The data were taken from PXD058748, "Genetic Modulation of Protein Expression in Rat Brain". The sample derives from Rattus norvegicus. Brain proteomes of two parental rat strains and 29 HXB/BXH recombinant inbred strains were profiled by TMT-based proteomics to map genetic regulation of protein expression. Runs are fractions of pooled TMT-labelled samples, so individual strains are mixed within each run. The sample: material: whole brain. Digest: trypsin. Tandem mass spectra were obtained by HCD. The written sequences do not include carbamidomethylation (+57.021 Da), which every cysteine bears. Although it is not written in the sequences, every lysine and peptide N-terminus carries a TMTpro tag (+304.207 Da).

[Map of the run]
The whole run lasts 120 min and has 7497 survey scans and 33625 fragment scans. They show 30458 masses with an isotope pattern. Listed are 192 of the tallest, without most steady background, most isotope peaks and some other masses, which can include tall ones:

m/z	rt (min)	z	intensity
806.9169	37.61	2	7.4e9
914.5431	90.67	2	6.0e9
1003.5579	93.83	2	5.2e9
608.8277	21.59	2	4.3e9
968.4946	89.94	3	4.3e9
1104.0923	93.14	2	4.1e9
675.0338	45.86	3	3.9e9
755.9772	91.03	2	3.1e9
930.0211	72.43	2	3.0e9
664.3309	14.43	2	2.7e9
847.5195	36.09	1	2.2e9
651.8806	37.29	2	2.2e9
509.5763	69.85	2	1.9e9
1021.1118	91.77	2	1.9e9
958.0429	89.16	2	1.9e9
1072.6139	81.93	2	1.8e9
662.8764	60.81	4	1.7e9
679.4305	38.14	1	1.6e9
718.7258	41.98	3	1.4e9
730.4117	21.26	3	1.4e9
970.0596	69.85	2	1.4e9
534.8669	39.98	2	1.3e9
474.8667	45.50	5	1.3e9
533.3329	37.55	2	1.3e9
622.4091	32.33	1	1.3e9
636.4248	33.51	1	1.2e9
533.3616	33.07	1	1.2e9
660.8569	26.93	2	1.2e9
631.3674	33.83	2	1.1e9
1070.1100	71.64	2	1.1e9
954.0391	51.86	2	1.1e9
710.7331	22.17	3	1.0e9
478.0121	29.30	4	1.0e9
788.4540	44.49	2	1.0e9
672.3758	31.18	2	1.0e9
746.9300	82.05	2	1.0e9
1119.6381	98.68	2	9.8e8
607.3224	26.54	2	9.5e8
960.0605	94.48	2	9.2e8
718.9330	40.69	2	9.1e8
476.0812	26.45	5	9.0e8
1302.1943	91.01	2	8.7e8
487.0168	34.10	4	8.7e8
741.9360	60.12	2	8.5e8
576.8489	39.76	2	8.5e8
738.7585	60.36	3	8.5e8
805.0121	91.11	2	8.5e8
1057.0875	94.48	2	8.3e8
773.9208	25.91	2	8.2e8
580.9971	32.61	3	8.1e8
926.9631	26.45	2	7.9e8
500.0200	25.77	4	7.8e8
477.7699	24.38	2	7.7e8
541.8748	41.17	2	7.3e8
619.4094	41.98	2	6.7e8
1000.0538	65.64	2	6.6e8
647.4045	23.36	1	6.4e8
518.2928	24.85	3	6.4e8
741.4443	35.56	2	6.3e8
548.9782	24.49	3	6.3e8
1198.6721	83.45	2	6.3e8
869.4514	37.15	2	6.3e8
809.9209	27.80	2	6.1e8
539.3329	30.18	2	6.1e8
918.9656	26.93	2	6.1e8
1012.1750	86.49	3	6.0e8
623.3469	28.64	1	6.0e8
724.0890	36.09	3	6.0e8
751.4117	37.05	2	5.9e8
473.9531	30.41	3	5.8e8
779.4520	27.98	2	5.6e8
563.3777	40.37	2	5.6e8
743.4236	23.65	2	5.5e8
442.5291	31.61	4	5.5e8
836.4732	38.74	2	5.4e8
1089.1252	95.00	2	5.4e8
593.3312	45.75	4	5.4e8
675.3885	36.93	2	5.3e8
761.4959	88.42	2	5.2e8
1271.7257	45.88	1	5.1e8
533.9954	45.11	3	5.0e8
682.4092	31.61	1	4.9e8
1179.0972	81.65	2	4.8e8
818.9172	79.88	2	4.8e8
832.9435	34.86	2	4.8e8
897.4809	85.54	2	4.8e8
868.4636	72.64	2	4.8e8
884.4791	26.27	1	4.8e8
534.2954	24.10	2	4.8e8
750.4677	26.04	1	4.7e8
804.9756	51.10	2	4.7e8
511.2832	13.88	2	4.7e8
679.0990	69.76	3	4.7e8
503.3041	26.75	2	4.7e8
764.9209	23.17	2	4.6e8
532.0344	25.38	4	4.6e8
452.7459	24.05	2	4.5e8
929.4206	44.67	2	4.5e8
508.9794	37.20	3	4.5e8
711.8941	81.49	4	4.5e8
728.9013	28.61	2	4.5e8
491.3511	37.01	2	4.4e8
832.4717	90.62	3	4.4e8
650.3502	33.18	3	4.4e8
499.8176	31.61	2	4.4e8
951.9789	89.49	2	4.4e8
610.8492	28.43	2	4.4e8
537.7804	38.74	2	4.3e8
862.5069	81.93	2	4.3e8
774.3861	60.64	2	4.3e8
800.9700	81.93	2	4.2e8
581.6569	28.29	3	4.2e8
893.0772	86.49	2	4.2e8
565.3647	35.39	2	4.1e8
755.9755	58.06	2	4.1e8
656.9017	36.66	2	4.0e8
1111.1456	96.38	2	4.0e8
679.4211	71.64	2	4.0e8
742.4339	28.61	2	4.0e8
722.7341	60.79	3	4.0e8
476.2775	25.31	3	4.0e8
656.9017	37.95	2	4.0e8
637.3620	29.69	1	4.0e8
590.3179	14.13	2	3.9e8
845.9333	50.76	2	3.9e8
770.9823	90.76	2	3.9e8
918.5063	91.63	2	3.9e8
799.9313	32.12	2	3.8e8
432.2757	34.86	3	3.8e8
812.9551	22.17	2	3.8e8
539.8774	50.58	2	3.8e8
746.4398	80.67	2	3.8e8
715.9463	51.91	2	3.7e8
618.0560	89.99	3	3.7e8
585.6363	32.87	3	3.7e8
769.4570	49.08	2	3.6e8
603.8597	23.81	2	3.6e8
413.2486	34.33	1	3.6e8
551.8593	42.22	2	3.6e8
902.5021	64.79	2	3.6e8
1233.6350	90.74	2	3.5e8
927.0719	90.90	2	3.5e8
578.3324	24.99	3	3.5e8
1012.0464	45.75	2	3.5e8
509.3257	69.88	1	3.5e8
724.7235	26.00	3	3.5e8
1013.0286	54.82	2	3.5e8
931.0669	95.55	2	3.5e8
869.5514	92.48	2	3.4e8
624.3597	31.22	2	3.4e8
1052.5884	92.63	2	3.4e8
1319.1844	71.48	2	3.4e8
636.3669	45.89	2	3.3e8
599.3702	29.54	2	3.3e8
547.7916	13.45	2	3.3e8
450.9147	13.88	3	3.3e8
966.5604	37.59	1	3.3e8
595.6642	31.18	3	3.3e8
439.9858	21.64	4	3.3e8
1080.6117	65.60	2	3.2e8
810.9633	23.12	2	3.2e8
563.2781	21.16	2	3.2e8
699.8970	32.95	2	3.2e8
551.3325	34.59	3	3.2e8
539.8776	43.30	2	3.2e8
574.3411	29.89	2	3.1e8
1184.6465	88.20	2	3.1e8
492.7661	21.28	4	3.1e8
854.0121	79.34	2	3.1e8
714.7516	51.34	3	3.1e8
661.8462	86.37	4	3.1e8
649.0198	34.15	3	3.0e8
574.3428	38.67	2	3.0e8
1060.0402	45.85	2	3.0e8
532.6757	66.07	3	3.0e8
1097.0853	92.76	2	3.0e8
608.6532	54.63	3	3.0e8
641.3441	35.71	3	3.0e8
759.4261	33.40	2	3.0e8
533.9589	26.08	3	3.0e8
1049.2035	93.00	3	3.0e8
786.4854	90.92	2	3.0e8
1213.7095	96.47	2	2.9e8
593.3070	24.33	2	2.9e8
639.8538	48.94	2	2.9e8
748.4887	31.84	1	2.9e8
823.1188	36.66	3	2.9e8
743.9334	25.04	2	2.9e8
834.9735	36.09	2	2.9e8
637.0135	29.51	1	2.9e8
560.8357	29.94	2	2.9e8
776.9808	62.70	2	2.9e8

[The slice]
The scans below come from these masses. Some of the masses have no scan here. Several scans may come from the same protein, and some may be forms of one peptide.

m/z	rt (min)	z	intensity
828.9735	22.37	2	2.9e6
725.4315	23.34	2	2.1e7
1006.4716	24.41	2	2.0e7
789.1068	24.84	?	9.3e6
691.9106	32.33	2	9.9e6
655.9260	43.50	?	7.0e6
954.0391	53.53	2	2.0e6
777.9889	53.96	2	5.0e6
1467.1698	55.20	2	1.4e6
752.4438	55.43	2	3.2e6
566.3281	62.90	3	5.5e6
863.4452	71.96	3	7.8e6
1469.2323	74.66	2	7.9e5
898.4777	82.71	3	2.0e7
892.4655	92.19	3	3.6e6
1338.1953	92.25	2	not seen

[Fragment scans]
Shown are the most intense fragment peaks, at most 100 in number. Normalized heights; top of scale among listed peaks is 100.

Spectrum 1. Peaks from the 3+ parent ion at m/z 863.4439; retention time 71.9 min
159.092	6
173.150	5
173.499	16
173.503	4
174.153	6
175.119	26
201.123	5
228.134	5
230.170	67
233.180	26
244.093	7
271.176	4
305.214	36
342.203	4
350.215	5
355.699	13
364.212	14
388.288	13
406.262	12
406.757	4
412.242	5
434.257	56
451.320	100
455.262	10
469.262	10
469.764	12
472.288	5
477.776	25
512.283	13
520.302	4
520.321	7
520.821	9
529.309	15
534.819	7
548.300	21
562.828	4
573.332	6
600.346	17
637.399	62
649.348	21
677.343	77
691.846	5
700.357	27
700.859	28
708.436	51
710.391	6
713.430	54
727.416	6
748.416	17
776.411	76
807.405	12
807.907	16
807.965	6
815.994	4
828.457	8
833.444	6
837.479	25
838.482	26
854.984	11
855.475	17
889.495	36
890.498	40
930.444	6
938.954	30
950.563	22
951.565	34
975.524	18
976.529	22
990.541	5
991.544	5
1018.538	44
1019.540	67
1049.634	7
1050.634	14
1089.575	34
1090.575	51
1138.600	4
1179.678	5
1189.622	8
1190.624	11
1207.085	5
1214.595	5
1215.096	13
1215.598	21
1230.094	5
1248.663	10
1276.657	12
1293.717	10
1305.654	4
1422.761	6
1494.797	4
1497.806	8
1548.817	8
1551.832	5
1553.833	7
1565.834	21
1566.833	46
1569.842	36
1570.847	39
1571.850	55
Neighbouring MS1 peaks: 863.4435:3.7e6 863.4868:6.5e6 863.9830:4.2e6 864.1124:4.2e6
Peptide call: REHINLGCDVDFDIAGPSIR
Estimated confidence: 0.98
Close rivals: n/a
Fragment ions: y1 +R = 175.119 | y4 +PSI = 472.288 | y5 +G = 529.309 | y6 +A = 600.346 | y7 +I = 713.430 | y8 +D = 828.457 | y9 +F = 975.524 | y11 +VD = 1189.622 | b3 +REH = 727.416 | b3(2+) = 364.212 | b5(2+) +IN = 477.776 | b7(2+) +LG = 562.828 | b9(2+) +CD = 700.357 | b11(2+) +VD = 807.405 | y2-17 = 271.176 | y4-17 = 455.262 | y4-17(2+) = 228.134 | y5-17 = 512.283 | b2-17 = 573.332 | b3-17 = 710.391 | b3-17(2+) = 355.699 | b4-17(2+) = 412.242 | b5-17(2+) = 469.262 | b9-17(2+) = 691.846 | tag ion = 305.214 | b9(2+)+i = 700.859 | b11(2+)+i = 807.907 | y9+i = 976.529 | y11+i = 1190.624
Likely co-fragmented peptide: ENEVLEAWK [z=2] - y1 = 451.320 | b2 = 548.300 | y2 = 637.399 | b3 = 677.343 | y3 = 708.436 | b4 = 776.411 | y4 = 837.479 | b5 = 889.495 | y5 = 950.563 | b6 = 1018.538 | y6 = 1049.634 | b7 = 1089.575

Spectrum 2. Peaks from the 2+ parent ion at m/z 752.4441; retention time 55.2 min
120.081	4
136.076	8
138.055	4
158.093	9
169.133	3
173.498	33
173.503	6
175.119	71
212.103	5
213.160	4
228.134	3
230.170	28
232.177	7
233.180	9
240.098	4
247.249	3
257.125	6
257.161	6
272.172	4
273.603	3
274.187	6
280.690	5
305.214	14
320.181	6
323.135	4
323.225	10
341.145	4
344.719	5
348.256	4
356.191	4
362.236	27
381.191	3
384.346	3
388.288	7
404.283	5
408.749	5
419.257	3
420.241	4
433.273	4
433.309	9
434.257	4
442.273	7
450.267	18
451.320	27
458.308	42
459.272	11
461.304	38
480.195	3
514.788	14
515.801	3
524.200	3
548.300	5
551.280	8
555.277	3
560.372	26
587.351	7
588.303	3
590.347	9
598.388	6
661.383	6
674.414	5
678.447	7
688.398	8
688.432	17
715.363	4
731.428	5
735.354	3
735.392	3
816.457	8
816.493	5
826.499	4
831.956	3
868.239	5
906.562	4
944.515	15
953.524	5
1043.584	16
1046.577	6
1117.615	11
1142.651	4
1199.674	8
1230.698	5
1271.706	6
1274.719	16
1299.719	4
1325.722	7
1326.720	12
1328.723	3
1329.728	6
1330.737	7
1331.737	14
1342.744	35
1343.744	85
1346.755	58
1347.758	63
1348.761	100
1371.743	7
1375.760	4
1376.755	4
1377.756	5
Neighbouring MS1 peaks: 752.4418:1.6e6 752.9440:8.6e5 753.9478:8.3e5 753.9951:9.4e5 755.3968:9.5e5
Peptide call: GVVQQTEALVR
Estimated confidence: 0.99
Close rivals: n/a
Fragment ions: y1 +R = 175.119 | y2 +V = 274.187 | y4 +AL = 458.308 | y5 +E = 587.351 | y6 +T = 688.398 | y7 +Q = 816.457 | y8 +Q = 944.515 | y9 +V = 1043.584 | y10 +V = 1142.651 | b1 +G = 362.236 | b2 +V = 461.304 | b3 +V = 560.372 | b4 +Q = 688.432 | b5 +Q = 816.493 | b7 +TE = 1046.577 | b8 +A = 1117.615 | b9 +L = 1230.698 | y1-17 = 158.093 | y2-17 = 257.161 | a2 = 433.309 | internal-VQQ = 356.191 | tag ion = 305.214

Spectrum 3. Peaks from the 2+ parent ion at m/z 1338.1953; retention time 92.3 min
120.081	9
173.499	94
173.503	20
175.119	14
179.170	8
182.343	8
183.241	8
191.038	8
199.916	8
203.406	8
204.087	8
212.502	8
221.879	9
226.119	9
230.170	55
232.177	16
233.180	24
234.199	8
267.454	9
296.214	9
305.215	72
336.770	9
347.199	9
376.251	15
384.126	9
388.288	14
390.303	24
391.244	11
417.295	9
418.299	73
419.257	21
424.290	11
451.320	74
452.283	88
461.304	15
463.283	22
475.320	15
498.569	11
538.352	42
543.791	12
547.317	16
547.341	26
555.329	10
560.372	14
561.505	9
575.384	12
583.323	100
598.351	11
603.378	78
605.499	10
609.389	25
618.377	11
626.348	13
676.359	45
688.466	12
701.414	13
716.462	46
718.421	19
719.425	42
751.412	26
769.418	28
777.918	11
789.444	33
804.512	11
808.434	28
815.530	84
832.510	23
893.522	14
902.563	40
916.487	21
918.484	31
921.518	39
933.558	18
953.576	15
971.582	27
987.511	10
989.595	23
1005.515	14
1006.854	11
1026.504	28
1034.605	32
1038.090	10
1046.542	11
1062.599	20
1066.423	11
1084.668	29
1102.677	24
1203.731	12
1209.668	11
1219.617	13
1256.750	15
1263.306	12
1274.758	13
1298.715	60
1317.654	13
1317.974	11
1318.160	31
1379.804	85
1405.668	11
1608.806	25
Peptide call: NQELESVDEGLLQFCASK
Estimated confidence: 0.99
Close rivals: n/a
Fragment ions: y1 +K = 451.320 | y2 +S = 538.352 | y3 +A = 609.389 | y4 +C = 769.418 | y5 +F = 916.487 | b1 +N = 419.257 | b2 +Q = 547.317 | b3 +E = 676.359 | b4 +L = 789.444 | b5 +E = 918.484 | b6 +S = 1005.515 | b8 +VD = 1219.617 | b10 +EG = 1405.668 | y4-18 = 751.412 | b6-18 = 987.511 | immonium F = 120.081 | tag ion = 305.215

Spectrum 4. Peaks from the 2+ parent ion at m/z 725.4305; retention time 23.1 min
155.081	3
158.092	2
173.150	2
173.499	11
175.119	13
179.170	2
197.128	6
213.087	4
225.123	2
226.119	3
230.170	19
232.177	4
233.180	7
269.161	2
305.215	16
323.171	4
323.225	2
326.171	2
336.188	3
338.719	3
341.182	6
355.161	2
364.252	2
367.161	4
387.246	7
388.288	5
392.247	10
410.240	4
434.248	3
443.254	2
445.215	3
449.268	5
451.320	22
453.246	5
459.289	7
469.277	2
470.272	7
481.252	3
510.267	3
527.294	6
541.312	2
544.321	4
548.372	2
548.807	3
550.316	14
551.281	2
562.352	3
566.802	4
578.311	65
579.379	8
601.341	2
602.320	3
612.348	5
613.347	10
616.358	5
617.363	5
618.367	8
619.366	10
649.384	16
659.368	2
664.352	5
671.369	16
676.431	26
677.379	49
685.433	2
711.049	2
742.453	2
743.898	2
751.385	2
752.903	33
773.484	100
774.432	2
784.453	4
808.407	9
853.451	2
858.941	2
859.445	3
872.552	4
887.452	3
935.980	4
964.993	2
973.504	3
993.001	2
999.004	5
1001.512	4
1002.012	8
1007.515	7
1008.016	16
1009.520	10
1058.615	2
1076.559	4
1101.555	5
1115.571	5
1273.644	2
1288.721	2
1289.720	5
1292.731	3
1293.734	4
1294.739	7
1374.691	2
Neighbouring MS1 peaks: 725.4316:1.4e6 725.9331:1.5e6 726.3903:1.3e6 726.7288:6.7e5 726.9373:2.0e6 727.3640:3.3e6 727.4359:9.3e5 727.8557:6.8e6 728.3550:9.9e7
Peptide call: SGEVPPQK
Estimated confidence: 0.99
Close rivals: n/a
Fragment ions: y1 +K = 451.320 | y2 +Q = 579.379 | y3 +P = 676.431 | y4 +P = 773.484 | y4(2+) = 387.246 | y5 +V = 872.552 | y7 +GE = 1058.615 | b1 +S = 392.247 | b2 +G = 449.268 | b3 +E = 578.311 | b4 +V = 677.379 | b5 +P = 774.432 | y2-17 = 562.352 | b4-18 = 659.368 | a1 = 364.252 | a3 = 550.316 | a4 = 649.384 | internal-VP = 197.128 | internal-PQ = 226.119 | internal-PPQ = 323.171 | internal-EVP = 326.171 | tag ion = 305.215

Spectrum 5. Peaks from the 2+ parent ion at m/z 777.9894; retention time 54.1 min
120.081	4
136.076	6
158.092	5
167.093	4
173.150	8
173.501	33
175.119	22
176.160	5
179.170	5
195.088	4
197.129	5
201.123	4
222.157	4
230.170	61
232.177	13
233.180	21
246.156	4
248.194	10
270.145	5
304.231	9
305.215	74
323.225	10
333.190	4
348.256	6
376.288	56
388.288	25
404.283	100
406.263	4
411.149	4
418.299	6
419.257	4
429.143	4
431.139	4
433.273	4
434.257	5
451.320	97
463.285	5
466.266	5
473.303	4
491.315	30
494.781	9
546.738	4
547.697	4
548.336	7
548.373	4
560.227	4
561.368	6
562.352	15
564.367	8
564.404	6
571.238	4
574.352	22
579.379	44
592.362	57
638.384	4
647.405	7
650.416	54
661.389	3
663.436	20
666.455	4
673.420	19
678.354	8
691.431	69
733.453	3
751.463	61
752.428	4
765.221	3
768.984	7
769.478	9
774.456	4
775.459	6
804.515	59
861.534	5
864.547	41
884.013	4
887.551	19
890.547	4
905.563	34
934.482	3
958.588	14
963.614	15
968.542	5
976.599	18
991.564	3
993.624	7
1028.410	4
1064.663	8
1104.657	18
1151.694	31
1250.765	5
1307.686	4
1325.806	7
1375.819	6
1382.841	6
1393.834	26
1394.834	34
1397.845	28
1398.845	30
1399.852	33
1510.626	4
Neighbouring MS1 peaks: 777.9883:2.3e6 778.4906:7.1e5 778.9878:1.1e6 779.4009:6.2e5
Peptide call: VSTVLTAQK
Estimated confidence: 0.99
Close rivals: n/a
Fragment ions: y1 +K = 451.320 | y2 +Q = 579.379 | y3 +A = 650.416 | y4 +T = 751.463 | y5 +L = 864.547 | y6 +V = 963.614 | y7 +T = 1064.663 | y8 +S = 1151.694 | b1 +V = 404.283 | b2 +S = 491.315 | b3 +T = 592.362 | b4 +V = 691.431 | b5 +L = 804.515 | b6 +T = 905.563 | b7 +A = 976.599 | b8 +Q = 1104.657 | y2-18 = 561.368 | y2-17 = 562.352 | y4-18 = 733.453 | b2-18 = 473.303 | b3-18 = 574.352 | b4-18 = 673.420 | b6-18 = 887.551 | b7-18 = 958.588 | a1 = 376.288 | a3 = 564.367 | a4 = 663.436 | precursor-18(2+) = 768.984 | precursor-17(2+) = 769.478 | internal-TV = 201.123 | tag ion = 305.215

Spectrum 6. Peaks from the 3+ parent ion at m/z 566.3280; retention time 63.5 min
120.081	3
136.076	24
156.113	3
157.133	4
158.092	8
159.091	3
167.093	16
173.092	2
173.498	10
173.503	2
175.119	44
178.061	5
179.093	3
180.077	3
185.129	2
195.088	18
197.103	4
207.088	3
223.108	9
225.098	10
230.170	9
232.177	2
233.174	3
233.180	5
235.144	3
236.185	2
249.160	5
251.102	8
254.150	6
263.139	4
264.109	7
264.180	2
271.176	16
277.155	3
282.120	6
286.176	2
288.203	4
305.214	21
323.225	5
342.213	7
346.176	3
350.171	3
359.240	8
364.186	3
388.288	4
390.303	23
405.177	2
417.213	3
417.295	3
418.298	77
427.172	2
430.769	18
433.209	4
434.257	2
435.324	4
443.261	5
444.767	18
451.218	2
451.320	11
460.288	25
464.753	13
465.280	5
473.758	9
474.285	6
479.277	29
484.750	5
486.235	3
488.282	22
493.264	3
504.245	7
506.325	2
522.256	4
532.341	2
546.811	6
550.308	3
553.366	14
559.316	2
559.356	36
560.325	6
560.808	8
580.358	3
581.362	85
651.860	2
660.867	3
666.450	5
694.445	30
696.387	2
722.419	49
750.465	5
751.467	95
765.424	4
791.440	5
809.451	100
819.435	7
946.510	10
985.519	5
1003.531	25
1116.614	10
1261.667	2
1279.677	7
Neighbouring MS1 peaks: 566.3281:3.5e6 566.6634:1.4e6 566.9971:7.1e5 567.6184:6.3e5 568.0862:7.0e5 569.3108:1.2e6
Peptide call: LYLGHSYVTAIR
Estimated confidence: 0.99
Close rivals: n/a
Fragment ions: y1 +R = 175.119 | y2 +I = 288.203 | y3 +A = 359.240 | y4 +T = 460.288 | y5 +V = 559.356 | y6 +Y = 722.419 | y7 +S = 809.451 | y8 +H = 946.510 | y8(2+) = 473.758 | y9 +G = 1003.531 | y10 +L = 1116.614 | y11 +Y = 1279.677 | b1 +L = 418.298 | b2 +Y = 581.362 | b3 +L = 694.445 | b4 +G = 751.467 | b5(2+) +H = 444.767 | b6(2+) +S = 488.282 | y1-17 = 158.092 | y2-17 = 271.176 | y3-17 = 342.213 | y4-17 = 443.261 | y7-18 = 791.440 | y8-18(2+) = 464.753 | y9-18 = 985.519 | y9-18(2+) = 493.264 | y11-18 = 1261.667 | b6-18(2+) = 479.277 | b7-18(2+) = 560.808 | b9-18(2+) = 660.867 | b10-18(2+) = 696.387 | a1 = 390.303 | a2 = 553.366 | a3 = 666.450 | precursor-18(3+) = 560.325 | internal-AI-28 = 157.133 | internal-GH-28 = 167.093 | internal-TA = 173.092 | internal-AI = 185.129 | internal-GH = 195.088 | internal-HS-28 = 197.103 | internal-HS-18 = 207.088 | internal-SY-28 = 223.108 | internal-HS = 225.098 | internal-YV-28 = 235.144 | internal-YL-28 = 249.160 | internal-SY = 251.102 | internal-YV = 263.139 | internal-GHS-18 = 264.109 | internal-YL = 277.155 | internal-GHS = 282.120 | internal-TAI = 286.176 | internal-YVT-18 = 346.176 | internal-SYV = 350.171 | internal-YVT = 364.186 | internal-SYVT = 451.218 | immonium Y = 136.076 | tag ion = 305.214

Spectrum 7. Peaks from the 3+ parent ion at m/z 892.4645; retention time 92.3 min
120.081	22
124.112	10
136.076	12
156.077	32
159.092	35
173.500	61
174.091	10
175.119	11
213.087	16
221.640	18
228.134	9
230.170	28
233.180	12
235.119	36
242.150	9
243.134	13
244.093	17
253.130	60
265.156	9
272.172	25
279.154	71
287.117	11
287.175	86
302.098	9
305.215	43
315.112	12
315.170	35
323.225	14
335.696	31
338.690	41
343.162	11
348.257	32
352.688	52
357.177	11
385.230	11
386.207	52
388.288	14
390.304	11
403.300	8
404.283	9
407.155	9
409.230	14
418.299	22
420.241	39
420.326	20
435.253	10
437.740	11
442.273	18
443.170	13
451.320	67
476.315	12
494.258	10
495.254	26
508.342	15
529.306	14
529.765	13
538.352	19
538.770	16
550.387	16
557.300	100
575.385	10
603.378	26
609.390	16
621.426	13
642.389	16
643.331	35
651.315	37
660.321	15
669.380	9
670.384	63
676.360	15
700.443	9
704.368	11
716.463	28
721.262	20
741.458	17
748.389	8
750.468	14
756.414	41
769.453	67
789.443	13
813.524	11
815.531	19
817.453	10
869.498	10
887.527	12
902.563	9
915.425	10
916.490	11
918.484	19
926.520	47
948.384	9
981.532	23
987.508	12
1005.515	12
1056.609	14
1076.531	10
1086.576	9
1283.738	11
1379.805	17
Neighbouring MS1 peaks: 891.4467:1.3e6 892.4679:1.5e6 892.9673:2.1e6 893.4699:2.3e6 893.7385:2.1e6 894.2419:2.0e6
The same neutral mass as scan 3, at another charge and at about the same time. Shared peaks include scan 3's b3, b4, b5, b6, y1, y2, y3 and y5.
Peptide call: NQELESVDEGLLQFCASK
Estimated confidence: 0.90
Close rivals: n/a
Fragment ions: y1 +K = 451.320 | y2 +S = 538.352 | y3 +A = 609.390 | y5 +FC = 916.490 | b3 +NQE = 676.360 | b4 +L = 789.443 | b5 +E = 918.484 | b6 +S = 1005.515 | b2-18 = 529.306 | b6-18 = 987.508 | b7-18 = 1086.576 | immonium F = 120.081 | tag ion = 305.215

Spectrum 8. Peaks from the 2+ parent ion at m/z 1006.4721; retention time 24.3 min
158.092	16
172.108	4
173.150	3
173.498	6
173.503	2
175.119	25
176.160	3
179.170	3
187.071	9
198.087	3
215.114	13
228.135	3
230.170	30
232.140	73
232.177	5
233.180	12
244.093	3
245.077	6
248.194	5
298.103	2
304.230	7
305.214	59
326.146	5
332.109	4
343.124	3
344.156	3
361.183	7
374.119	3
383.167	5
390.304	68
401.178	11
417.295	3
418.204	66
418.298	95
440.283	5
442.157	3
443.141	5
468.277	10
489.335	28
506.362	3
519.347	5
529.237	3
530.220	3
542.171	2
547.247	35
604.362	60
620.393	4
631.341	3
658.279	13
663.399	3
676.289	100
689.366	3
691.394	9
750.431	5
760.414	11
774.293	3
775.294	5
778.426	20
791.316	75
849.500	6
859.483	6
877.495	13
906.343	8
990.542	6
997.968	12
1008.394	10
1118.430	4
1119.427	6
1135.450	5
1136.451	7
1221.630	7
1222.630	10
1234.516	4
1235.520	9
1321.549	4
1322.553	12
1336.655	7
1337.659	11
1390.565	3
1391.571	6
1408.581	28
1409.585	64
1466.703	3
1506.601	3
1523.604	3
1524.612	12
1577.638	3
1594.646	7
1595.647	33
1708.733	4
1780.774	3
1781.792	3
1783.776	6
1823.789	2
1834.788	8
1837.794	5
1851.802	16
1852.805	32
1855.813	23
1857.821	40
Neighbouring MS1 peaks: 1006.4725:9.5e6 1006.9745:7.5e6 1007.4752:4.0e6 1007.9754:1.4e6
Peptide call: IADSSVQTDDEEGEGR
Estimated confidence: 0.99
Close rivals: n/a
Fragment ions: y1 +R = 175.119 | y2 +G = 232.140 | y3 +E = 361.183 | y4 +G = 418.204 | y5 +E = 547.247 | y6 +E = 676.289 | y7 +D = 791.316 | y8 +D = 906.343 | y10 +QT = 1135.450 | y11 +V = 1234.516 | y12 +S = 1321.549 | y13 +S = 1408.581 | y14 +D = 1523.604 | y15 +A = 1594.646 | b1 +I = 418.298 | b2 +A = 489.335 | b3 +D = 604.362 | b4 +S = 691.394 | b5 +S = 778.426 | b6 +V = 877.495 | b9 +QTD = 1221.630 | b10 +D = 1336.655 | y1-17 = 158.092 | y2-17 = 215.114 | y3-17 = 344.156 | y4-17 = 401.178 | y5-18 = 529.237 | y5-17 = 530.220 | y6-18 = 658.279 | y7-17 = 774.293 | y10-17 = 1118.430 | y13-18 = 1390.565 | b5-18 = 760.414 | b6-18 = 859.483 | a1 = 390.304 | a4 = 663.399 | a5 = 750.431 | a6 = 849.500 | internal-AD = 187.071 | internal-VQ = 228.135 | internal-GEG = 244.093 | internal-DE = 245.077 | internal-TDD = 332.109 | internal-DEE = 374.119 | tag ion = 305.214 | y10-17+i = 1119.427 | b10+i = 1337.659

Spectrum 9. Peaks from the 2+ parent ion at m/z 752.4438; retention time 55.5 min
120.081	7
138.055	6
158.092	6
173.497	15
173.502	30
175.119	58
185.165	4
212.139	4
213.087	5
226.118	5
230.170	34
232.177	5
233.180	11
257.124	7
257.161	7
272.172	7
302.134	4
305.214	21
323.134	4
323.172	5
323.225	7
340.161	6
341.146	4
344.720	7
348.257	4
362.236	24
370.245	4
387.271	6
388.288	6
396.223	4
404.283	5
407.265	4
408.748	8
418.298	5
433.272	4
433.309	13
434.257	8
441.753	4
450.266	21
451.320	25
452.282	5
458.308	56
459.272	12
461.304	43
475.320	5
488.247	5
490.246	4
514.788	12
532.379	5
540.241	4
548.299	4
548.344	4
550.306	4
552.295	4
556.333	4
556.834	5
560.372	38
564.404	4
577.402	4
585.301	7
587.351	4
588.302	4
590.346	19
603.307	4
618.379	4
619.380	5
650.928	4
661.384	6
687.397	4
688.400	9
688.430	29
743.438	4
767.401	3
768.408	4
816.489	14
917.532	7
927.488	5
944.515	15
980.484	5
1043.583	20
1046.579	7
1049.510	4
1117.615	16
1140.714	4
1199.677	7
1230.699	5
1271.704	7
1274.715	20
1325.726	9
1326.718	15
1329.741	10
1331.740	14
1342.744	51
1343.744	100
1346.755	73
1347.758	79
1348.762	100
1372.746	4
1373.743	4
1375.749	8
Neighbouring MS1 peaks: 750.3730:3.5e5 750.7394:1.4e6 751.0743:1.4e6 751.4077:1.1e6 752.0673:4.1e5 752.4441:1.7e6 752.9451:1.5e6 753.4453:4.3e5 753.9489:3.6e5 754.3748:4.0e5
The same precursor as scan 2 and at about the same time. Shared peaks include that scan's b8, b9, y1, y4, y5, y6, y8 and y9.
Peptide call: GVVQQTEALVR
Estimated confidence: 0.99
Close rivals: n/a
Fragment ions: y1 +R = 175.119 | y3 +LV = 387.271 | y4 +A = 458.308 | y5 +E = 587.351 | y6 +T = 688.400 | y8 +QQ = 944.515 | y9 +V = 1043.583 | b1 +G = 362.236 | b2 +V = 461.304 | b3 +V = 560.372 | b4 +Q = 688.430 | b5 +Q = 816.489 | b6 +T = 917.532 | b7 +E = 1046.579 | b8 +A = 1117.615 | b9 +L = 1230.699 | y1-17 = 158.092 | y2-17 = 257.161 | y3-17 = 370.245 | y8-17 = 927.488 | a2 = 433.309 | a3 = 532.379 | precursor-18(2+) = 743.438 | internal-TEA = 302.134 | tag ion = 305.214

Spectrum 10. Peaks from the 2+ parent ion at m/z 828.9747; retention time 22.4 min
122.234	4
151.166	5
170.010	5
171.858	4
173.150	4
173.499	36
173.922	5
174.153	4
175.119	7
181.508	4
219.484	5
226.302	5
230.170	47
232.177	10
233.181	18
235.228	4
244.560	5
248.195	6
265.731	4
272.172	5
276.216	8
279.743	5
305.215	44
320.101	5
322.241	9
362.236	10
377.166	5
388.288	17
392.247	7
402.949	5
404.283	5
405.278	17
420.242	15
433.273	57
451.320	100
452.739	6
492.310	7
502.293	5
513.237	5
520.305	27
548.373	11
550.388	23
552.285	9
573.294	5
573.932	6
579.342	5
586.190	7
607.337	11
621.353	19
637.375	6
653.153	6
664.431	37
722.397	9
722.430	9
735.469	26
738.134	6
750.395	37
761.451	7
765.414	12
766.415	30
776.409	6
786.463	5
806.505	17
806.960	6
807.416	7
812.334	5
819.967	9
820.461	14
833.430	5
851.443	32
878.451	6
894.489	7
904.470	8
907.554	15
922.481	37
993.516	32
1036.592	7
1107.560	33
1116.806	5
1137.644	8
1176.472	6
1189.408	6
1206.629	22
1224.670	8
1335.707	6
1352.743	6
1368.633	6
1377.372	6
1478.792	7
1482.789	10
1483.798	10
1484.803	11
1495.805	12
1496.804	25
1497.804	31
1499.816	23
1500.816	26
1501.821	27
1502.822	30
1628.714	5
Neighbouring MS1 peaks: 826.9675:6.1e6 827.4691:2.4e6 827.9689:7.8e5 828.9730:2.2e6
Peptide call: QSTETAANVK
Estimated confidence: 0.99
Close rivals: n/a
Fragment ions: y1 +K = 451.320 | y2 +V = 550.388 | y3 +N = 664.431 | y4 +A = 735.469 | y5 +A = 806.505 | y6 +T = 907.554 | y7 +E = 1036.592 | y8 +T = 1137.644 | y9 +S = 1224.670 | b1 +Q = 433.273 | b2 +S = 520.305 | b3 +T = 621.353 | b4 +E = 750.395 | b5 +T = 851.443 | b6 +A = 922.481 | b7 +A = 993.516 | b8 +N = 1107.560 | b9 +V = 1206.629 | b2-18 = 502.293 | b5-18 = 833.430 | b6-18 = 904.470 | a1 = 405.278 | a2 = 492.310 | a4 = 722.397 | a6 = 894.489 | precursor-18(2+) = 819.967 | precursor-17(2+) = 820.461 | tag ion = 305.215

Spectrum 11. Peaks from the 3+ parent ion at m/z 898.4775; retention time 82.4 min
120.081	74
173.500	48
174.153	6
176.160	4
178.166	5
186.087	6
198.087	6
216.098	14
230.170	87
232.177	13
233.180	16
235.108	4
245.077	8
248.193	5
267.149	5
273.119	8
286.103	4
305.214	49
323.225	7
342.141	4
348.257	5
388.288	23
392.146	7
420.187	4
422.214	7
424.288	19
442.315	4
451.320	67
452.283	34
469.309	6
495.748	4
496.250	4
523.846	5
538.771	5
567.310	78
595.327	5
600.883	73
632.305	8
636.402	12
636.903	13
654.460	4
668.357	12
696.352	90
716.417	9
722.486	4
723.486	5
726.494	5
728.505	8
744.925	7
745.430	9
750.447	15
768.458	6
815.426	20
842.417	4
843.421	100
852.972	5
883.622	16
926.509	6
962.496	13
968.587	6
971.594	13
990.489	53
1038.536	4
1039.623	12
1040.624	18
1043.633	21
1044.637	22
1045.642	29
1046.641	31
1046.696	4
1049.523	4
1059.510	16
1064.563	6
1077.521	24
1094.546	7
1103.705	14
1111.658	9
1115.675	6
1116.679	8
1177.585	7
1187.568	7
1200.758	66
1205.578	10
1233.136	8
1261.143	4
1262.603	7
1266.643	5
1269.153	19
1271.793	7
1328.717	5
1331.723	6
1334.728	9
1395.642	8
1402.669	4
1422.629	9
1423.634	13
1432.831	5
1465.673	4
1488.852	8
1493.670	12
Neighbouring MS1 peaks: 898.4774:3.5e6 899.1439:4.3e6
Peptide call: FDEFFSQGCAPGYKK
Estimated confidence: 0.99
Close rivals: n/a
Fragment ions: y1 +K = 451.320 | y2 +K = 883.622 | y2(2+) = 442.315 | y3(2+) +Y = 523.846 | y4 +G = 1103.705 | y5 +P = 1200.758 | y5(2+) = 600.883 | y6 +A = 1271.793 | y6(2+) = 636.402 | y7(2+) +C = 716.417 | y8 +G = 1488.852 | y8(2+) = 744.925 | b1 +F = 452.283 | b2 +D = 567.310 | b3 +E = 696.352 | b4 +F = 843.421 | b5 +F = 990.489 | b6 +S = 1077.521 | b7 +Q = 1205.578 | b8 +G = 1262.603 | b9 +C = 1422.629 | b10 +A = 1493.670 | b6-18 = 1059.510 | b7-18 = 1187.568 | a1 = 424.288 | a3 = 668.357 | a4 = 815.426 | a5 = 962.496 | a6 = 1049.523 | a7 = 1177.585 | a10 = 1465.673 | internal-QG = 186.087 | internal-SQ-18 = 198.087 | internal-SQ = 216.098 | internal-FS = 235.108 | internal-DE = 245.077 | internal-SQG = 273.119 | internal-DEF = 392.146 | internal-FSQG = 420.187 | internal-PGYK = 750.447 | immonium F = 120.081 | tag ion = 305.214 | y6(2+)+i = 636.903 | y8(2+)+i = 745.430 | b9+i = 1423.634

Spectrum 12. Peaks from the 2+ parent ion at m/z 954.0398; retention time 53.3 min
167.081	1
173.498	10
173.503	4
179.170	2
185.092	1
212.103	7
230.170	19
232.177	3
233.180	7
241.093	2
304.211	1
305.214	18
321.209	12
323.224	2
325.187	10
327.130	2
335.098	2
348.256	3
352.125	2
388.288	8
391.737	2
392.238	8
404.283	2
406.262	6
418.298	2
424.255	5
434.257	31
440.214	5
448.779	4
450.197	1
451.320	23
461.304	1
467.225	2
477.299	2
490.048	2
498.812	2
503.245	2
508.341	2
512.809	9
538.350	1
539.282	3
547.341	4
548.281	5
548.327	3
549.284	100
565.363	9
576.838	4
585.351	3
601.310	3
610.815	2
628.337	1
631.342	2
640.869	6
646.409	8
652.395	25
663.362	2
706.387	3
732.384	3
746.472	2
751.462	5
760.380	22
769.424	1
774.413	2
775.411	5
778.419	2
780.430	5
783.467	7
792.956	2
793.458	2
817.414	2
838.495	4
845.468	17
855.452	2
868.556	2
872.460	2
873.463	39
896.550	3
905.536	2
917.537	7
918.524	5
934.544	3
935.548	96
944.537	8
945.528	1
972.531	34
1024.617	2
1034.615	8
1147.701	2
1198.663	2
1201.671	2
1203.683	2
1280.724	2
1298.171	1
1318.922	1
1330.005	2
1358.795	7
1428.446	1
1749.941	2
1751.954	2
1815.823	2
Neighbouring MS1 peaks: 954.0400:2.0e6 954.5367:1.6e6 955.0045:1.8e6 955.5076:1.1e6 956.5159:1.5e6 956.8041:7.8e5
Peptide call: EDPNLVPSVSNK
Estimated confidence: 0.99
Close rivals: n/a
Fragment ions: y1 +K = 451.320 | y2 +N = 565.363 | y3 +S = 652.395 | y4 +V = 751.462 | y5 +S = 838.495 | y6 +P = 935.548 | y7 +V = 1034.615 | y8 +L = 1147.701 | y10 +PN = 1358.795 | b1 +E = 434.257 | b2 +D = 549.284 | b4 +PN = 760.380 | b5 +L = 873.463 | b6 +V = 972.531 | y6-18 = 917.537 | y6-17 = 918.524 | b5-18 = 855.452 | a1 = 406.262 | a4 = 732.384 | a5 = 845.468 | a6 = 944.537 | precursor-17(2+) = 945.528 | internal-PS-18 = 167.081 | internal-PS = 185.092 | internal-PN = 212.103 | internal-PNL = 325.187 | internal-DPN = 327.130 | internal-PNLV = 424.255 | internal-DPNL = 440.214 | tag ion = 305.214

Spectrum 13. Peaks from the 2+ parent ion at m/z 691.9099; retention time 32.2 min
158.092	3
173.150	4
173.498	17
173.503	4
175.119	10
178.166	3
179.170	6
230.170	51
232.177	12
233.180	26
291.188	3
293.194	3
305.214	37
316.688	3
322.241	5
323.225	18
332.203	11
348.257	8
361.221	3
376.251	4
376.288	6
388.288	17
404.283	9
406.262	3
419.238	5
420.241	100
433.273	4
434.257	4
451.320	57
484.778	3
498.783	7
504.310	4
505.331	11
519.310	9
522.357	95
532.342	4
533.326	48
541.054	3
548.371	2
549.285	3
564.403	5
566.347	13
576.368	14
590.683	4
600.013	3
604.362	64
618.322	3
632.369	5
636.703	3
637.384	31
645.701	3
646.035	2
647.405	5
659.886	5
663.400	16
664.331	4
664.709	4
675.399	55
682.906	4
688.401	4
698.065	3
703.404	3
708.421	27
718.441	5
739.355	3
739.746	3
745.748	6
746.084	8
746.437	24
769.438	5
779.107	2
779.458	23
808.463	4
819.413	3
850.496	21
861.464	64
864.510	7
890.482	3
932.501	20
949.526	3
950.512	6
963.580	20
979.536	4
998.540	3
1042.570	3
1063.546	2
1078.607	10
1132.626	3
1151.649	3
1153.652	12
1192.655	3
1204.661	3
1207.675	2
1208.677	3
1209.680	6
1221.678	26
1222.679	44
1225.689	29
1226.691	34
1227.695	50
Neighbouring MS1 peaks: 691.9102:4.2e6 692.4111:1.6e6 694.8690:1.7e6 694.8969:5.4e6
Peptide call: DLAAADAK
Estimated confidence: 0.99
Close rivals: n/a
Fragment ions: y1 +K = 451.320 | y2 +A = 522.357 | y3 +D = 637.384 | y4 +A = 708.421 | y5 +A = 779.458 | y6 +A = 850.496 | y7 +L = 963.580 | b1 +D = 420.241 | b2 +L = 533.326 | b3 +A = 604.362 | b4 +A = 675.399 | b5 +A = 746.437 | b6 +D = 861.464 | b7 +A = 932.501 | a2 = 505.331 | a3 = 576.368 | a4 = 647.405 | a5 = 718.441 | precursor-18(2+) = 682.906 | tag ion = 305.214

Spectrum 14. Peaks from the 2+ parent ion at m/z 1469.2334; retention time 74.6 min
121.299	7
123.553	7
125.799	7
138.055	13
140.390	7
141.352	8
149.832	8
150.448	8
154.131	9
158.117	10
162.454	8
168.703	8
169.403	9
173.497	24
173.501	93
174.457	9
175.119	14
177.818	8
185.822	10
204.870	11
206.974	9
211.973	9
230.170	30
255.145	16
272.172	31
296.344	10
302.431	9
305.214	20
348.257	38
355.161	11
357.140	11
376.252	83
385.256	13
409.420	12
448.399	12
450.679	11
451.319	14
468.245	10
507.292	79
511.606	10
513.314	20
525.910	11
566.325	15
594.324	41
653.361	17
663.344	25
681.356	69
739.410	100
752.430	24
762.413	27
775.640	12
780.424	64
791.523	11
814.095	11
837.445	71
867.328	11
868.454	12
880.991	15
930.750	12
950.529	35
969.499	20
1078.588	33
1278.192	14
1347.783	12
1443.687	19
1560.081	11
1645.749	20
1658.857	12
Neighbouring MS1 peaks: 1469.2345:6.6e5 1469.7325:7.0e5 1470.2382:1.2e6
Peptide call: AMSSVGIQTISDCSVQTEPEQLPR
Estimated confidence: 0.99
Close rivals: n/a
Fragment ions: y1 +R = 175.119 | y2 +P = 272.172 | y3 +L = 385.256 | y4 +Q = 513.314 | y6 +PE = 739.410 | y7 +E = 868.454 | y8 +T = 969.499 | y12 = 1443.687 | y14 +SD = 1645.749 | b1 +A = 376.252 | b2 +M = 507.292 | b3 +S = 594.324 | b4 +S = 681.356 | b5 +V = 780.424 | b6 +G = 837.445 | b7 +I = 950.529 | b8 +Q = 1078.588 | y2-17 = 255.145 | b4-18 = 663.344 | b5-18 = 762.413 | a1 = 348.257 | a3 = 566.325 | a4 = 653.361 | a5 = 752.430 | internal-PEQ = 355.161 | internal-PEQL = 468.245 | tag ion = 305.214

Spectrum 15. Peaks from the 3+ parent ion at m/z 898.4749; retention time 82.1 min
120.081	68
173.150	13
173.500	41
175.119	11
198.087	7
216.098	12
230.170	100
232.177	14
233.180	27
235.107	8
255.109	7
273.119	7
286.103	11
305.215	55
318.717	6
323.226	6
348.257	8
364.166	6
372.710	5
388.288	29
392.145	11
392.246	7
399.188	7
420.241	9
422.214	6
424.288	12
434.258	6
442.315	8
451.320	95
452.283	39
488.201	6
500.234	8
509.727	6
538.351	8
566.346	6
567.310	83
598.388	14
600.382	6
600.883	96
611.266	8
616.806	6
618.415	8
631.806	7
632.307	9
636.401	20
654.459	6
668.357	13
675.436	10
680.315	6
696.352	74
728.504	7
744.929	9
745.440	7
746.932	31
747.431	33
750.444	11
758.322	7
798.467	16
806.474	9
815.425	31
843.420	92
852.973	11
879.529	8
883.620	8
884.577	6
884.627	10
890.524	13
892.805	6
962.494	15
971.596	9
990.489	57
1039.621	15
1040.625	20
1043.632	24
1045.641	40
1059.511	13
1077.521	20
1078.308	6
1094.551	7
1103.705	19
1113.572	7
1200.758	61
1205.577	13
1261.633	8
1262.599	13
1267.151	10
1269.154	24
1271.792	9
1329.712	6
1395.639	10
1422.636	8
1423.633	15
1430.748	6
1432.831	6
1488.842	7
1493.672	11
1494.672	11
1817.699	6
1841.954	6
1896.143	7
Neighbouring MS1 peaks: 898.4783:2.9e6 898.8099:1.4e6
Same precursor as scan 11 and at about the same time. Recurring here: scan 11's y2(2+), y4, y5, y5(2+), y6, y6(2+), y8 and y8(2+).
Peptide call: FDEFFSQGCAPGYKK
Estimated confidence: 0.99
Close rivals: n/a
Fragment ions: y1 +K = 451.320 | y2 +K = 883.620 | y2(2+) = 442.315 | y4 +GY = 1103.705 | y5 +P = 1200.758 | y5(2+) = 600.883 | y6 +A = 1271.792 | y6(2+) = 636.401 | y8 +GC = 1488.842 | y8(2+) = 744.929 | b1 +F = 452.283 | b2 +D = 567.310 | b3 +E = 696.352 | b4 +F = 843.420 | b5 +F = 990.489 | b6 +S = 1077.521 | b7 +Q = 1205.577 | b8 +G = 1262.599 | b9 +C = 1422.636 | b10 +A = 1493.672 | b6-18 = 1059.511 | a1 = 424.288 | a3 = 668.357 | a4 = 815.425 | a5 = 962.494 | precursor-17(3+) = 892.805 | internal-SQ-18 = 198.087 | internal-SQ = 216.098 | internal-FS = 235.107 | internal-SQG-18 = 255.109 | internal-SQG = 273.119 | internal-DEF = 392.145 | internal-PGYK = 750.444 | immonium F = 120.081 | tag ion = 305.215 | b10+i = 1494.672

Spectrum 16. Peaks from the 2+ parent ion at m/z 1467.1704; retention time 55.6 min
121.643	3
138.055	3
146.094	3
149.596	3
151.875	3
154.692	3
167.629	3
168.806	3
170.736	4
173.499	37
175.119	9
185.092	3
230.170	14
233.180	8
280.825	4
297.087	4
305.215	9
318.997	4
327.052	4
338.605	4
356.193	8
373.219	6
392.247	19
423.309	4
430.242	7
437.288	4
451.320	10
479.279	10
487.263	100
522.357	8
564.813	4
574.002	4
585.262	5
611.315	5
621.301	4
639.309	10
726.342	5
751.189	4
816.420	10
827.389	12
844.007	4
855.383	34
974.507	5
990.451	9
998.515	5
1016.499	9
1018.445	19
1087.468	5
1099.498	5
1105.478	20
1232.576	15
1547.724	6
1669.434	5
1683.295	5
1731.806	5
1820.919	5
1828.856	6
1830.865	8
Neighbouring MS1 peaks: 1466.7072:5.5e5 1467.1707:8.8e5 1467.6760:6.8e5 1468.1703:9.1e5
Peptide call: SSCSEYSPSPSLDSEAETLDGGPTR
Estimated confidence: 0.99
Close rivals: n/a
Fragment ions: y1 +R = 175.119 | y3 +PT = 373.219 | y4 +G = 430.242 | y5 +G = 487.263 | y8 +TLD = 816.420 | y10 +AE = 1016.499 | y12 +SE = 1232.576 | y15 +SLD = 1547.724 | y17 +SP = 1731.806 | y18 +P = 1828.856 | b1 +S = 392.247 | b2 +S = 479.279 | b3 +C = 639.309 | b4 +S = 726.342 | b5 +E = 855.383 | b6 +Y = 1018.445 | b7 +S = 1105.478 | y3-17 = 356.193 | y6-17 = 585.262 | b3-18 = 621.301 | b7-18 = 1087.468 | a3 = 611.315 | a5 = 827.389 | a6 = 990.451 | internal-SP = 185.092 | tag ion = 305.215

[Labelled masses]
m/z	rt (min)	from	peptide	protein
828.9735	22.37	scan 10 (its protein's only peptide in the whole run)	QSTETAANVK	Taf4 (rests on one peptide)
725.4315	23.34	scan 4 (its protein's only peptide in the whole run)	SGEVPPQK	Lin7c (rests on one peptide)
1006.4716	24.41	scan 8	IADSSVQTDDEEGEGR	Bsn
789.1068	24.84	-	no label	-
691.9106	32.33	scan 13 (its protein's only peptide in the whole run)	DLAAADAK	Sytl2 (rests on one peptide)
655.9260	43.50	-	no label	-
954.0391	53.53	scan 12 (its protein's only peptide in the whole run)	EDPNLVPSVSNK	Cox5b (rests on one peptide)
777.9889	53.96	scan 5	VSTVLTAQK	Tf
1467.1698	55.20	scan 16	SSCSEYSPSPSLDSEAETLDGGPTR	Bsn
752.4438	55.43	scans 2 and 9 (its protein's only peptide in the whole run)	GVVQQTEALVR	Hecw1 (rests on one peptide)
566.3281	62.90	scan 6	LYLGHSYVTAIR	Tf
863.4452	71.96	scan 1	REHINLGCDVDFDIAGPSIR	Vdac1
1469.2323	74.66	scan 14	AMSSVGIQTISDCSVQTEPEQLPR	Bsn
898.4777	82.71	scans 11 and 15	FDEFFSQGCAPGYKK	Tf
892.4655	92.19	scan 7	NQELESVDEGLLQFCASK	Rab3gap2
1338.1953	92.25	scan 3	NQELESVDEGLLQFCASK	Rab3gap2

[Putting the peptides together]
- Scans 5, 6, 11 and 15: 3 peptides of Serotransferrin (Tf, P12346). These scans cover residues 332-343, 497-511 and 616-624 of its 698 residues.
- Scans 8, 14 and 16: 3 peptides of Protein bassoon (Bsn, O88778). These scans cover residues 1116-1140, 2574-2589 and 2654-2677 of its 3938 residues.